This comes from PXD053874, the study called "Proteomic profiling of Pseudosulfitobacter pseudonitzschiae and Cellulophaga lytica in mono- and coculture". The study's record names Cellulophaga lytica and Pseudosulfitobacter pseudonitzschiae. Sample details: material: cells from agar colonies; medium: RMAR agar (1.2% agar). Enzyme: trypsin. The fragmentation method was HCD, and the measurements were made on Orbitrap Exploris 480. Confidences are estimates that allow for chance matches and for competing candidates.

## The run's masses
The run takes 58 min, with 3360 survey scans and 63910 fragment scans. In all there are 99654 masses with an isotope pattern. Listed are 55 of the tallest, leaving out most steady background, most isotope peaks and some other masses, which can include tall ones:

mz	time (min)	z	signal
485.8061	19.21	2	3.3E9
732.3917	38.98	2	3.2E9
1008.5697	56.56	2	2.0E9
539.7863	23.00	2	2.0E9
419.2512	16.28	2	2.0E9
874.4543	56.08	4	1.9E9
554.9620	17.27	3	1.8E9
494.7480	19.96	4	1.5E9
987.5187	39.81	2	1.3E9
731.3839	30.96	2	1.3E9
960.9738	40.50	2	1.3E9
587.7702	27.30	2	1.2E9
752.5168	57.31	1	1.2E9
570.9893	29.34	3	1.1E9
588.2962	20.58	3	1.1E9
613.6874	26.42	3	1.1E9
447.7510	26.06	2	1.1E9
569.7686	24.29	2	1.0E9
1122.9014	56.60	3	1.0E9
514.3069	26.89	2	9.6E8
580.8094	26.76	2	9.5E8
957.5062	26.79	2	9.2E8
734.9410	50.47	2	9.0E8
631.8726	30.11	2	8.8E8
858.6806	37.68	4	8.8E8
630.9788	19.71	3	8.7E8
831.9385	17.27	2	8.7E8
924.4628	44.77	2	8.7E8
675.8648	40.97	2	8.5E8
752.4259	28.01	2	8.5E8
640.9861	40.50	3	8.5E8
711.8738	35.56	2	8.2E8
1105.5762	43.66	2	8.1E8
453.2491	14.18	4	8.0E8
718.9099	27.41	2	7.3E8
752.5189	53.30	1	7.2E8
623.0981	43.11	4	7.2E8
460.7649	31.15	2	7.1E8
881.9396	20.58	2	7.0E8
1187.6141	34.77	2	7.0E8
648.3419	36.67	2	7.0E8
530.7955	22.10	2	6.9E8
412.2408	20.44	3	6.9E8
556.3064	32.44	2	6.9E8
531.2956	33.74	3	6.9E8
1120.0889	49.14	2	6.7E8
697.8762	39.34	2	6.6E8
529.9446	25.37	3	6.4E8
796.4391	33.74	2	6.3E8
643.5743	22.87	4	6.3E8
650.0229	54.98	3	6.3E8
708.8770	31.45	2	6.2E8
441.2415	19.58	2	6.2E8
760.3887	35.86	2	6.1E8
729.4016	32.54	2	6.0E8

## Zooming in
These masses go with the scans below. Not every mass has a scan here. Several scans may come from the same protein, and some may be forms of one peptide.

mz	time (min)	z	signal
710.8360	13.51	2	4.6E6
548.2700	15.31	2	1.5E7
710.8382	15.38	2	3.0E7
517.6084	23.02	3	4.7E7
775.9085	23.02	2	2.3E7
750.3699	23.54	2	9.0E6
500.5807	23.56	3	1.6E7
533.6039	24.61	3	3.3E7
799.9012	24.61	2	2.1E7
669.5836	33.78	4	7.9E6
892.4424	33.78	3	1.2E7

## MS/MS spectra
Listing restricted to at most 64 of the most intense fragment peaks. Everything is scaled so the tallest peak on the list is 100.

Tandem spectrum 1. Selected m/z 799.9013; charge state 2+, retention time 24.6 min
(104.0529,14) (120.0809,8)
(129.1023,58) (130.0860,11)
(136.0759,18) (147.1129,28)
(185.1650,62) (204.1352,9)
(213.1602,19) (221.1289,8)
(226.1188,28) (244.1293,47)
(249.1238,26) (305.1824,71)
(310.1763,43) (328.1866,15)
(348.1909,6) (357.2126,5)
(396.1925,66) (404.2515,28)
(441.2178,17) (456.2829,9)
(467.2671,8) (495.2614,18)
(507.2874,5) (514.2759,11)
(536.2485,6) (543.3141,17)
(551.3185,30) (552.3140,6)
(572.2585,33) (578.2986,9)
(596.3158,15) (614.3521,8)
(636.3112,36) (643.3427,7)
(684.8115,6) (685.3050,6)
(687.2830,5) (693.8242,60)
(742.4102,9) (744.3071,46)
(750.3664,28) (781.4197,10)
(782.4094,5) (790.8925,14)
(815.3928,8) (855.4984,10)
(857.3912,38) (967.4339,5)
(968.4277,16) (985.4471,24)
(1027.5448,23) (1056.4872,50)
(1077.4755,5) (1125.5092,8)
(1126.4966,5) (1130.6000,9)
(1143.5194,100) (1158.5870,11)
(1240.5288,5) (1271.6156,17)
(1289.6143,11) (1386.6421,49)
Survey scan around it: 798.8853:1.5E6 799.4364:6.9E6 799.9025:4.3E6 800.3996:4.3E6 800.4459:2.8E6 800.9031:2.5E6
Assignments: 147.1129: y1 +K, 310.1763: y2 +Y, 441.2178: y3 +M, 572.2585: y4 +M, 687.2830: y5 +D, 744.3071: y6 +G, 857.3912: y7 +L, 985.4471: y8 +Q, 1056.4872: y9 +A, 1143.5194: y10 +S, 1271.6156: y11 +K, 636.3112: y11^2, 1386.6421: y12 +D, 693.8242: y12^2, 750.3664: y13^2 +I, 213.1602: b2 +VI, 328.1866: b3 +D, 456.2829: b4 +K, 543.3141: b5 +S, 614.3521: b6 +A, 742.4102: b7 +Q, 855.4984: b8 +L, 1027.5448: b10 +GD, 514.2759: b10^2, 1158.5870: b11 +M, 1289.6143: b12 +M, 129.1023: y1-18, 130.0860: y1-17, 967.4339: y8-18, 968.4277: y8-17, 1125.5092: y10-18, 1126.4966: y10-17, 685.3050: y12-17^2, 185.1650: a2, 790.8925: precursor-18^2, 244.1293: internal DK, 357.2126: internal IDK, 104.0529: imm M, 136.0759: imm Y
Top hit: VIDKSAQLGDMMYK (0.99)
Source protein: TonB-dependent receptor plug (Celly_2491, F0RI27)

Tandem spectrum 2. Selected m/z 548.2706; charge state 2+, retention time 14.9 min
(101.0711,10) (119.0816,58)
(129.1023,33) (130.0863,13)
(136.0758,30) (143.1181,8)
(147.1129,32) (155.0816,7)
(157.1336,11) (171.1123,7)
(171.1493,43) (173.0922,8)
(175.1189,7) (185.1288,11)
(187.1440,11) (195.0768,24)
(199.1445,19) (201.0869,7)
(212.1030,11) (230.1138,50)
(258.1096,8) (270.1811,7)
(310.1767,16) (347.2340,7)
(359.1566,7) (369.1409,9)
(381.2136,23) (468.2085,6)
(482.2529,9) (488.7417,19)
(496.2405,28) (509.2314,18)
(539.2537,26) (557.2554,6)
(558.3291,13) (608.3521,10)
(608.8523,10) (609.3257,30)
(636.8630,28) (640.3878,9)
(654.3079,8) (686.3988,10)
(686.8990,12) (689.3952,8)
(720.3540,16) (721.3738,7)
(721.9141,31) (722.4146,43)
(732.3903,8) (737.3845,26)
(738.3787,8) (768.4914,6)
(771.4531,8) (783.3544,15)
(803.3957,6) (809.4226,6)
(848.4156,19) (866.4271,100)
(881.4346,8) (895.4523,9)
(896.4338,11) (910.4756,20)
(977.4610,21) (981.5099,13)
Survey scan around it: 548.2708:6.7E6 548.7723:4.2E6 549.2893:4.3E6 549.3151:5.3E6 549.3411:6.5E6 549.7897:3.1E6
Assignments: 147.1129: y1 +K, 310.1767: y2 +Y, 381.2136: y3 +A, 496.2405: y4 +D, 609.3257: y5 +L, 737.3845: y6 +Q, 866.4271: y7 +E, 230.1138: b2 +TQ, 359.1566: b3 +E, 129.1023: y1-18, 130.0863: y1-17, 720.3540: y6-17, 848.4156: y7-18, 977.4610: y8-17, 488.7417: y8-18^2, 212.1030: b2-18, 258.1096: internal QE, 101.0711: imm Q, 136.0758: imm Y
Top hit: TQEQLDAYK (0.99)
Source protein: TonB-dependent receptor plug (Celly_2491, F0RI27)

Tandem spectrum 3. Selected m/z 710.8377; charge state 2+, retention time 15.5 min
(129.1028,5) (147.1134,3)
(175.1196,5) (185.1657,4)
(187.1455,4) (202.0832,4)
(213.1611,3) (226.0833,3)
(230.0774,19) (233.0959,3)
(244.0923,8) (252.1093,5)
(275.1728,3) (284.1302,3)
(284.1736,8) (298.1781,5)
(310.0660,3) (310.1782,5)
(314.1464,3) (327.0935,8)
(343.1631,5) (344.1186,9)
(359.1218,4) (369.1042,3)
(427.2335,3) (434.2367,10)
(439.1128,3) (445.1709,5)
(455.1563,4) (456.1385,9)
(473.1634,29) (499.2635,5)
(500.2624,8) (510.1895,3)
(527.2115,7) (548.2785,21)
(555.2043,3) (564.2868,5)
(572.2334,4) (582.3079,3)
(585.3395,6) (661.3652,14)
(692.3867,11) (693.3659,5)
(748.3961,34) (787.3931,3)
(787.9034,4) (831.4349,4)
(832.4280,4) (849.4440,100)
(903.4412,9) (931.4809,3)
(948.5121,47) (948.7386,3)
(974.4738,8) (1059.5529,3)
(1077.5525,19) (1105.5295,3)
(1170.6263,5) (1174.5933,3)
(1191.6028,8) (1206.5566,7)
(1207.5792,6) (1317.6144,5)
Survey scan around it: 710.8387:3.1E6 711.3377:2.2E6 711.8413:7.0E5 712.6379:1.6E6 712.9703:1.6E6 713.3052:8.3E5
Assignments: 175.1196: y1 +R, 434.2367: y4 +GTT, 548.2785: y5 +N, 661.3652: y6 +L, 748.3961: y7 +S, 849.4440: y8 +T, 948.5121: y9 +V, 1077.5525: y10 +E, 1191.6028: y11 +N, 230.0774: b2 +ND, 344.1186: b3 +N, 473.1634: b4 +E, 572.2334: b5 +V, 831.4349: y8-18, 832.4280: y8-17, 931.4809: y9-17, 1059.5529: y10-18, 327.0935: b3-17, 455.1563: b4-18, 456.1385: b4-17, 555.2043: b5-17, 202.0832: a2, 445.1709: a4, 226.0833: internal NE-18, 244.0923: internal NE, 343.1631: internal NEV, 359.1218: internal DNE
Top hit: NDNEVTSLNGTTR (0.99)
Source protein: TonB-dependent receptor plug (Celly_2491, F0RI27)

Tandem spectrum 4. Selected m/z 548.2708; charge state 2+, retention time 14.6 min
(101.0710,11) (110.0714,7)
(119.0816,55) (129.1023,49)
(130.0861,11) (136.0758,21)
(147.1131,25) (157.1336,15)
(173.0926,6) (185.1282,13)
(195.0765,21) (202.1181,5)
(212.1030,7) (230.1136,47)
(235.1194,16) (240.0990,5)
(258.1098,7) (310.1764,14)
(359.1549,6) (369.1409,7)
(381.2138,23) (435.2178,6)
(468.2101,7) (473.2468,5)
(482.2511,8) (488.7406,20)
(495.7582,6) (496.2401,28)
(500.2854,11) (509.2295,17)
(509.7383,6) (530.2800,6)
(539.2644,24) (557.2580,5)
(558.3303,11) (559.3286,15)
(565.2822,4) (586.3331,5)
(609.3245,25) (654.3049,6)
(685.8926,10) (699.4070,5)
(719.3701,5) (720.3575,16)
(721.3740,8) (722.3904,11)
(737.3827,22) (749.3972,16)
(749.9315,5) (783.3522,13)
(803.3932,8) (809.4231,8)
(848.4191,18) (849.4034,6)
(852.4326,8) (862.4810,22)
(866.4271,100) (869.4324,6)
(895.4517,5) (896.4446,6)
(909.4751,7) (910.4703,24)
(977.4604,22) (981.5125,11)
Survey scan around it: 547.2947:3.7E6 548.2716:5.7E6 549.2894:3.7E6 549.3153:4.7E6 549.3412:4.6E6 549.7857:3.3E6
Same precursor as scan 2 and at about the same time. The peaks in common include that scan's b3, y1, y2, y3, y4, y5, y6 and y7.
Assignments: 147.1131: y1 +K, 310.1764: y2 +Y, 381.2138: y3 +A, 496.2401: y4 +D, 609.3245: y5 +L, 737.3827: y6 +Q, 866.4271: y7 +E, 230.1136: b2 +TQ, 359.1549: b3 +E, 129.1023: y1-18, 130.0861: y1-17, 719.3701: y6-18, 720.3575: y6-17, 848.4191: y7-18, 849.4034: y7-17, 977.4604: y8-17, 488.7406: y8-18^2, 212.1030: b2-18, 202.1181: a2, 539.2644: precursor-18^2, 240.0990: internal QE-18, 258.1098: internal QE, 101.0710: imm Q, 136.0758: imm Y
Top hit: TQEQLDAYK (0.99)
Source protein: TonB-dependent receptor plug (Celly_2491, F0RI27)

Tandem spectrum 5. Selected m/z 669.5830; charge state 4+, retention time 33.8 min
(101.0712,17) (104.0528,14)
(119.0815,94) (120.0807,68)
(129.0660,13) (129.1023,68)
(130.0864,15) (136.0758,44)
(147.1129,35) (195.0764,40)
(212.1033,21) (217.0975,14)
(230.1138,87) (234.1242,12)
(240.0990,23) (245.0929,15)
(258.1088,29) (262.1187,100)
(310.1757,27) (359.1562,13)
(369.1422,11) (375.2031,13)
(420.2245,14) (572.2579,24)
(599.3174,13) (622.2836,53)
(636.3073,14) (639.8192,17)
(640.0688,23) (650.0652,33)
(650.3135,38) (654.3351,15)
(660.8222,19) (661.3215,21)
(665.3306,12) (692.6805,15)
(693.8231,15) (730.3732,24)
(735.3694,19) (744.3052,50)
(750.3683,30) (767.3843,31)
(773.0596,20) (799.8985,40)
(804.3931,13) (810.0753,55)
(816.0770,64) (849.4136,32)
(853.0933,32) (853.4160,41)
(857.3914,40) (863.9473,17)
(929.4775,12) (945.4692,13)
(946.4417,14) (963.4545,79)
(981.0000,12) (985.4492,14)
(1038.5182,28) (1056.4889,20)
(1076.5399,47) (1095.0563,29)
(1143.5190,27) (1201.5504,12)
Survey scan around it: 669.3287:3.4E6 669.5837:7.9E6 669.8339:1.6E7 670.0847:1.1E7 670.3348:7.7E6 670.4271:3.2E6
Compared with scan 1, this peptide measures about 1076.51 Da heavier. The peaks in common include that scan's y6, y7, y8, y9, y10, y11^2, y12^2 and y13^2.
Assignments: 147.1129: y1 +K, 310.1757: y2 +Y, 572.2579: y4 +MM, 744.3052: y6 +GD, 857.3914: y7 +L, 985.4492: y8 +Q, 1056.4889: y9 +A, 1143.5190: y10 +S, 636.3073: y11^2 +K, 693.8231: y12^2 +D, 750.3683: y13^2 +I, 799.8985: y14^2 +V, 863.9473: y15^2 +K, 945.4692: y16^2 +Y, 981.0000: y17^2 +A, 654.3351: y17^3, 1038.5182: y18^2 +D, 692.6805: y18^3, 1095.0563: y19^2 +L, 730.3732: y19^3, 773.0596: y20^3 +Q, 816.0770: y21^3 +E, 230.1138: b2 +TQ, 359.1562: b3 +E, 129.1023: y1-18, 130.0864: y1-17, 212.1033: b2-18, 665.3306: precursor-17^4, 240.0990: internal QE-18, 258.1088: internal QE, 101.0712: imm Q, 104.0528: imm M, 136.0758: imm Y
Top hit: TQEQLDAYKVIDKSAQLGDMMYK (0.99)
Source protein: TonB-dependent receptor plug (Celly_2491, F0RI27)

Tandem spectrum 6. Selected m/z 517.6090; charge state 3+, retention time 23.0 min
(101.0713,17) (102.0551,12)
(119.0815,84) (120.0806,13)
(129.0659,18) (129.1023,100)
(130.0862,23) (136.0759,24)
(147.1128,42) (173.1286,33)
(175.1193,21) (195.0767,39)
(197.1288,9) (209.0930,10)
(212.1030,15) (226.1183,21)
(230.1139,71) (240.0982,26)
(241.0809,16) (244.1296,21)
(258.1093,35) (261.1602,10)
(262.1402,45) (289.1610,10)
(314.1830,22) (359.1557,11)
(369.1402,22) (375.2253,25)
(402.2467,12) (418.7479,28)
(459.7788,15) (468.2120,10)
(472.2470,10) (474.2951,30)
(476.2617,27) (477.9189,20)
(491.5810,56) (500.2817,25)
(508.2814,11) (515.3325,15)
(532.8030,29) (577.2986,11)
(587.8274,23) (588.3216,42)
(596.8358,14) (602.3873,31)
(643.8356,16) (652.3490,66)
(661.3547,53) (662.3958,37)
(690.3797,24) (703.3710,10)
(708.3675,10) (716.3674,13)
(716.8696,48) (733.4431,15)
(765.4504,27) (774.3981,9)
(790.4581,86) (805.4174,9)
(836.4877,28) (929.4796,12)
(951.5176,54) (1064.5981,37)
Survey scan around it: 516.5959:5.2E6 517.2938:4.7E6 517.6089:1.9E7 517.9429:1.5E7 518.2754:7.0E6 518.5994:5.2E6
Compared with scan 4, the neutral mass is about 455.28 Da heavier. The peaks in common include scan 4's b2, b3 and y1. Shifted by that mass: scan 4's y2 to 765.4504 (y6 here), y3 to 836.4877 (y7 here), y4 to 951.5176 (y8 here), y5 to 1064.5981 (y9 here).
Assignments: 147.1128: y1 +K, 262.1402: y2 +D, 375.2253: y3 +I, 474.2951: y4 +V, 602.3873: y5 +K, 765.4504: y6 +Y, 836.4877: y7 +A, 418.7479: y7^2, 951.5176: y8 +D, 476.2617: y8^2, 1064.5981: y9 +L, 532.8030: y9^2, 596.8358: y10^2 +Q, 661.3547: y11^2 +E, 230.1139: b2 +TQ, 359.1557: b3 +E, 129.1023: y1-18, 130.0862: y1-17, 244.1296: y2-18, 587.8274: y10-18^2, 588.3216: y10-17^2, 652.3490: y11-18^2, 716.8696: y12-17^2, 212.1030: b2-18, 240.0982: internal QE-18, 258.1093: internal QE, 101.0713: imm Q, 102.0551: imm E, 136.0759: imm Y
Top hit: TQEQLDAYKVIDK (0.99)
Source protein: TonB-dependent receptor plug (Celly_2491, F0RI27)

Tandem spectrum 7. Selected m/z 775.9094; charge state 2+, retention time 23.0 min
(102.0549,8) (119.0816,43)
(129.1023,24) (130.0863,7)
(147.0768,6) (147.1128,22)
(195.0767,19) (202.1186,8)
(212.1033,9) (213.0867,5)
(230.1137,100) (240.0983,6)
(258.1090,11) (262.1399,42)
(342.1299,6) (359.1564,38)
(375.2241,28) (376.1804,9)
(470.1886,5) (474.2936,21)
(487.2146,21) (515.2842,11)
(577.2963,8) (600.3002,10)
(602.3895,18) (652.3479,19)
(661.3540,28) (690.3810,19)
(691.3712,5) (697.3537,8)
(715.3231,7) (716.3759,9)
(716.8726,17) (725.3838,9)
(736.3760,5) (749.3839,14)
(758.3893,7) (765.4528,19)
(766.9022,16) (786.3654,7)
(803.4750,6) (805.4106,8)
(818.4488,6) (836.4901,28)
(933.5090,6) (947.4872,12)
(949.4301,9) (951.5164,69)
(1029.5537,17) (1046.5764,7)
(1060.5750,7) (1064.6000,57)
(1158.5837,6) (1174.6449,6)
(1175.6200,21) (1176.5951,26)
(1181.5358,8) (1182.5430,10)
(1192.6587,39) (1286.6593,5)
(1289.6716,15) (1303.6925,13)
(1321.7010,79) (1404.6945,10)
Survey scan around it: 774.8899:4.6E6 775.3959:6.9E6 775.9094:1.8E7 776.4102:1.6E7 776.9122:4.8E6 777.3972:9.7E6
Same neutral mass as scan 6, in a different charge state and at about the same time. Recurring here: that scan's y3, y4, y5, y6, y7, y8, y9 and y11^2.
Assignments: 147.1128: y1 +K, 262.1399: y2 +D, 375.2241: y3 +I, 474.2936: y4 +V, 602.3895: y5 +K, 765.4528: y6 +Y, 836.4901: y7 +A, 951.5164: y8 +D, 1064.6000: y9 +L, 1192.6587: y10 +Q, 1321.7010: y11 +E, 661.3540: y11^2, 725.3838: y12^2 +Q, 230.1137: b2 +TQ, 359.1564: b3 +E, 487.2146: b4 +Q, 600.3002: b5 +L, 715.3231: b6 +D, 786.3654: b7 +A, 949.4301: b8 +Y, 1176.5951: b10 +KV, 1289.6716: b11 +I, 1404.6945: b12 +D, 129.1023: y1-18, 130.0863: y1-17, 933.5090: y8-18, 1174.6449: y10-18, 1303.6925: y11-18, 652.3479: y11-18^2, 716.3759: y12-18^2, 716.8726: y12-17^2, 212.1033: b2-18, 213.0867: b2-17, 342.1299: b3-17, 470.1886: b4-17, 1158.5837: b10-18, 202.1186: a2, 766.9022: precursor-18^2, 240.0983: internal QE-18, 258.1090: internal QE, 102.0549: imm E
Top hit: TQEQLDAYKVIDK (0.99)
Source protein: TonB-dependent receptor plug (Celly_2491, F0RI27)

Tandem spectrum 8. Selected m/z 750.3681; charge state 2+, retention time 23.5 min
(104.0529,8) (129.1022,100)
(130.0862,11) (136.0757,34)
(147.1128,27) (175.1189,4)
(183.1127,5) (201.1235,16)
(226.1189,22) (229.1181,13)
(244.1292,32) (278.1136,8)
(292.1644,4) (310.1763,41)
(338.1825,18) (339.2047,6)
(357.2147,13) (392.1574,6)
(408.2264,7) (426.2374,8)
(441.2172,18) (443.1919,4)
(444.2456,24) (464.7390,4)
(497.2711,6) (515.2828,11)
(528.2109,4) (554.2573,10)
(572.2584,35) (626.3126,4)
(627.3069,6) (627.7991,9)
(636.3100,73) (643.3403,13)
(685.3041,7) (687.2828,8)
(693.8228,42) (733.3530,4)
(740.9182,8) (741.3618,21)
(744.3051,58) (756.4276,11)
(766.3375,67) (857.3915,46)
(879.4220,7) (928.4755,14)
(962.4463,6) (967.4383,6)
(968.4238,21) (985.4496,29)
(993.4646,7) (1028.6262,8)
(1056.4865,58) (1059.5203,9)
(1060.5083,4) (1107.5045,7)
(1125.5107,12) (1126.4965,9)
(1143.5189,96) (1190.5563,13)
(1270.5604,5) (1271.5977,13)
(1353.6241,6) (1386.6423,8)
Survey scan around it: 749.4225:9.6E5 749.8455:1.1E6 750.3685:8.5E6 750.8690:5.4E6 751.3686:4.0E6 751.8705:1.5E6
Against scan 1, this peptide measures about 99.07 Da lighter. Shared peaks include scan 1's y6, y7, y8, y9, y10, y11^2, y12 and y12^2. Moved by the same mass: that scan's b3 to 229.1181 (b2 here), b4 to 357.2147 (b3 here), b5 to 444.2456 (b4 here), b6 to 515.2828 (b5 here), b7 to 643.3403 (b6 here).
Assignments: 147.1128: y1 +K, 310.1763: y2 +Y, 441.2172: y3 +M, 572.2584: y4 +M, 687.2828: y5 +D, 744.3051: y6 +G, 857.3915: y7 +L, 985.4496: y8 +Q, 1056.4865: y9 +A, 1143.5189: y10 +S, 636.3100: y11^2 +K, 1386.6423: y12 +D, 693.8228: y12^2, 229.1181: b2 +ID, 357.2147: b3 +K, 444.2456: b4 +S, 515.2828: b5 +A, 643.3403: b6 +Q, 756.4276: b7 +L, 928.4755: b9 +GD, 464.7390: b9^2, 1059.5203: b10 +M, 1190.5563: b11 +M, 1353.6241: b12 +Y, 129.1022: y1-18, 130.0862: y1-17, 292.1644: y2-18, 967.4383: y8-18, 968.4238: y8-17, 1125.5107: y10-18, 1126.4965: y10-17, 627.3069: y11-18^2, 627.7991: y11-17^2, 685.3041: y12-17^2, 339.2047: b3-18, 426.2374: b4-18, 497.2711: b5-18, 626.3126: b6-17, 201.1235: a2, 741.3618: precursor-18^2, 244.1292: internal DK, 104.0529: imm M, 136.0757: imm Y
Top hit: IDKSAQLGDMMYK (0.99)
Source protein: TonB-dependent receptor plug (Celly_2491, F0RI27)

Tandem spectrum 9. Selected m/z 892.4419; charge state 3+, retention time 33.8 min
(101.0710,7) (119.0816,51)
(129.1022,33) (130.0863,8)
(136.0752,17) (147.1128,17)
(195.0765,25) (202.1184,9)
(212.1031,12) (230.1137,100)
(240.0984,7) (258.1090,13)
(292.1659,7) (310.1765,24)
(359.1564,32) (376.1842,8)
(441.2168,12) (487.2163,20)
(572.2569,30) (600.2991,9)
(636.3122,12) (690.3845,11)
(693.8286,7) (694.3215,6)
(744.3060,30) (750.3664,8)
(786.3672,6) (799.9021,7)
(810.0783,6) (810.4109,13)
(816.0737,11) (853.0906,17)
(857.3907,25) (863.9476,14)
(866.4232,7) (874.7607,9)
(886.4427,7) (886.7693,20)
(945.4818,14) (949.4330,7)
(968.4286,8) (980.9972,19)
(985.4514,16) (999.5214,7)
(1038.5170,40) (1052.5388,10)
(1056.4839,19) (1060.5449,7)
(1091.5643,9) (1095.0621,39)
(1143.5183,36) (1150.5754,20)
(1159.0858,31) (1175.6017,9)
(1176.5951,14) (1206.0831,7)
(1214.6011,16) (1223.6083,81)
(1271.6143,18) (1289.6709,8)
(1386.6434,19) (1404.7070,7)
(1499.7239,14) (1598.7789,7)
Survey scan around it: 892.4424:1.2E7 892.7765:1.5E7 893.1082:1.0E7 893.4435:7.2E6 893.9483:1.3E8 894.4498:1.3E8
Same neutral mass as scan 5, in a different charge state and at about the same time. Shared peaks include that scan's y13^2, y14^2, y15^2, y16^2, y17^2, y18^2, y19^2 and y21^3.
Assignments: 147.1128: y1 +K, 310.1765: y2 +Y, 441.2168: y3 +M, 572.2569: y4 +M, 744.3060: y6 +GD, 857.3907: y7 +L, 985.4514: y8 +Q, 1056.4839: y9 +A, 1143.5183: y10 +S, 1271.6143: y11 +K, 636.3122: y11^2, 1386.6434: y12 +D, 693.8286: y12^2, 1499.7239: y13 +I, 750.3664: y13^2, 1598.7789: y14 +V, 799.9021: y14^2, 863.9476: y15^2 +K, 945.4818: y16^2 +Y, 980.9972: y17^2 +A, 1038.5170: y18^2 +D, 1095.0621: y19^2 +L, 1159.0858: y20^2 +Q, 1223.6083: y21^2 +E, 816.0737: y21^3, 230.1137: b2 +TQ, 359.1564: b3 +E, 487.2163: b4 +Q, 600.2991: b5 +L, 786.3672: b7 +DA, 949.4330: b8 +Y, 1176.5951: b10 +KV, 1289.6709: b11 +I, 1404.7070: b12 +D, 810.4109: b14^2 +KS, 1052.5388: b19^2, 129.1022: y1-18, 130.0863: y1-17, 292.1659: y2-18, 968.4286: y8-17, 1150.5754: y20-17^2, 1214.6011: y21-18^2, 212.1031: b2-18, 202.1184: a2, 886.4427: precursor-18^3, 886.7693: precursor-17^3, 240.0984: internal QE-18, 258.1090: internal QE, 101.0710: imm Q, 136.0752: imm Y
Top hit: TQEQLDAYKVIDKSAQLGDMMYK (0.99)
Source protein: TonB-dependent receptor plug (Celly_2491, F0RI27)

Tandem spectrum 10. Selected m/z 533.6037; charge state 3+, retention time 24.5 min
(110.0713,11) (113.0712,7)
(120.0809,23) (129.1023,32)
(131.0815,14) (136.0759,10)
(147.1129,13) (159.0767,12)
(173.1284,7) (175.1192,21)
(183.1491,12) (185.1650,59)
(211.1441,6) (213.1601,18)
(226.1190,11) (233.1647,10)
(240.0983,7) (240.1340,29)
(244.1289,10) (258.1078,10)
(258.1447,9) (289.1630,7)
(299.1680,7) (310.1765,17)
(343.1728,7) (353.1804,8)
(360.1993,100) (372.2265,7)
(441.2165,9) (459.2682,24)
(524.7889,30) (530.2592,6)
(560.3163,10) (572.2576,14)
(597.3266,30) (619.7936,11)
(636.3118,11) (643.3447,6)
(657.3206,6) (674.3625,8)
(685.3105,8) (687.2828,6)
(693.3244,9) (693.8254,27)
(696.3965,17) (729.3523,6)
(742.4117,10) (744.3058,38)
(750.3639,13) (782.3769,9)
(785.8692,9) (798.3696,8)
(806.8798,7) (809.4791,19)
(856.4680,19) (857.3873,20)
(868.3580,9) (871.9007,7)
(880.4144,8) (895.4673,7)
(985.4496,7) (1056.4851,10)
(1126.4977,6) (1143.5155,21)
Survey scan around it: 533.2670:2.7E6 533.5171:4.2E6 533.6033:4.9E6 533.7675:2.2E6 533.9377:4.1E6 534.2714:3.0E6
Same neutral mass as scan 1, in a different charge state and at about the same time. The peaks in common include scan 1's y6, y7, y8, y9, y10, y11^2, y12^2 and y13^2.
Assignments: 147.1129: y1 +K, 310.1765: y2 +Y, 441.2165: y3 +M, 572.2576: y4 +M, 687.2828: y5 +D, 744.3058: y6 +G, 857.3873: y7 +L, 985.4496: y8 +Q, 1056.4851: y9 +A, 1143.5155: y10 +S, 636.3118: y11^2 +K, 693.8254: y12^2 +D, 750.3639: y13^2 +I, 213.1601: b2 +VI, 742.4117: b7, 129.1023: y1-18, 1126.4977: y10-17, 685.3105: y12-17^2, 597.3266: b6-17, 299.1680: b6-17^2, 185.1650: a2, 136.0759: imm Y
Top hit: VIDKSAQLGDMMYK (0.99)
Source protein: TonB-dependent receptor plug (Celly_2491, F0RI27)
Probably co-isolated: GTVLFTTHDHEFANTVANR [z=4] - 159.0767: b2, 175.1192: y1, 258.1447: b3, 289.1630: y2, 360.1993: y3, 459.2682: y4, 560.3163: y5, 674.3625: y6

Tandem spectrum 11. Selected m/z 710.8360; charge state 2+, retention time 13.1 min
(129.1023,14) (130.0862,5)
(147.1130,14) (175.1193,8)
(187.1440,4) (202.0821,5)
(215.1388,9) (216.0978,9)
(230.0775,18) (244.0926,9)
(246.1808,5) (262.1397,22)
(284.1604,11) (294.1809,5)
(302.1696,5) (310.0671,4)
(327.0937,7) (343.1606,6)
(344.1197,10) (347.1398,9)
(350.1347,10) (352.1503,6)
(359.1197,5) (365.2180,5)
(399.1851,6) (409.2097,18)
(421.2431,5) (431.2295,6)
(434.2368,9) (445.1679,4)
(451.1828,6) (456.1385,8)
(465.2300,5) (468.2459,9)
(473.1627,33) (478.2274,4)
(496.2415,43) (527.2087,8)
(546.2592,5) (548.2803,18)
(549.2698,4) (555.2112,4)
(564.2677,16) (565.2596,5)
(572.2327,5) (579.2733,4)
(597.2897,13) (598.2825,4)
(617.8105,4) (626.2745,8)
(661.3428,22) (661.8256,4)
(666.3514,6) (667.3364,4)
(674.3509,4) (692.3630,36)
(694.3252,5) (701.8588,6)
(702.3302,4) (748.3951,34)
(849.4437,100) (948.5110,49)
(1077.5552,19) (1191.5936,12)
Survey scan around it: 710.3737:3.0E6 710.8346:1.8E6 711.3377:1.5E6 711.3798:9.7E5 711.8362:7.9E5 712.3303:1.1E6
The same precursor as scan 3, but 2 min earlier. The peaks in common include that scan's y1, y4, y5, y7, y8, y9, y10 and y11.
Assignments: 175.1193: y1 +R, 434.2368: y4 +GTT, 548.2803: y5 +N, 748.3951: y7 +SL, 849.4437: y8 +T, 948.5110: y9 +V, 1077.5552: y10 +E, 1191.5936: y11 +N, 230.0775: b2 +ND, 344.1197: b3 +N, 473.1627: b4 +E, 572.2327: b5 +V, 327.0937: b3-17, 456.1385: b4-17, 555.2112: b5-17, 202.0821: a2, 445.1679: a4, 702.3302: precursor-17^2, 216.0978: internal NE-28, 244.0926: internal NE, 284.1604: internal TSL-18, 302.1696: internal TSL, 343.1606: internal NEV, 359.1197: internal DNE
Top hit: NDNEVTSLNGTTR (0.99)
Source protein: TonB-dependent receptor plug (Celly_2491, F0RI27)

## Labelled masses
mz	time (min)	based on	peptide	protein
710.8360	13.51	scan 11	NDNEVTSLNGTTR	TonB-dependent receptor plug (F0RI27)
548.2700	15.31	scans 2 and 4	TQEQLDAYK	TonB-dependent receptor plug (F0RI27)
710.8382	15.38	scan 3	NDNEVTSLNGTTR	TonB-dependent receptor plug (F0RI27)
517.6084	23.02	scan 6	TQEQLDAYKVIDK	TonB-dependent receptor plug (F0RI27)
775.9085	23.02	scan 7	TQEQLDAYKVIDK	TonB-dependent receptor plug (F0RI27)
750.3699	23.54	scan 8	IDKSAQLGDMMYK	TonB-dependent receptor plug (F0RI27)
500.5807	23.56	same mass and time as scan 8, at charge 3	IDKSAQLGDMMYK	TonB-dependent receptor plug (F0RI27)
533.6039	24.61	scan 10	VIDKSAQLGDMMYK	TonB-dependent receptor plug (F0RI27)
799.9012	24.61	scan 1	VIDKSAQLGDMMYK	TonB-dependent receptor plug (F0RI27)
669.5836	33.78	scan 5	TQEQLDAYKVIDKSAQLGDMMYK	TonB-dependent receptor plug (F0RI27)
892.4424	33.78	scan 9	TQEQLDAYKVIDKSAQLGDMMYK	TonB-dependent receptor plug (F0RI27)

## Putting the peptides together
- Scans 1, 2, 3, 4, 5, 6, 7, 8, 9, 10 and 11: 6 peptides of TonB-dependent receptor plug (Celly_2491, F0RI27). These scans cover residues 773-785 and 826-848 of its 1027 residues.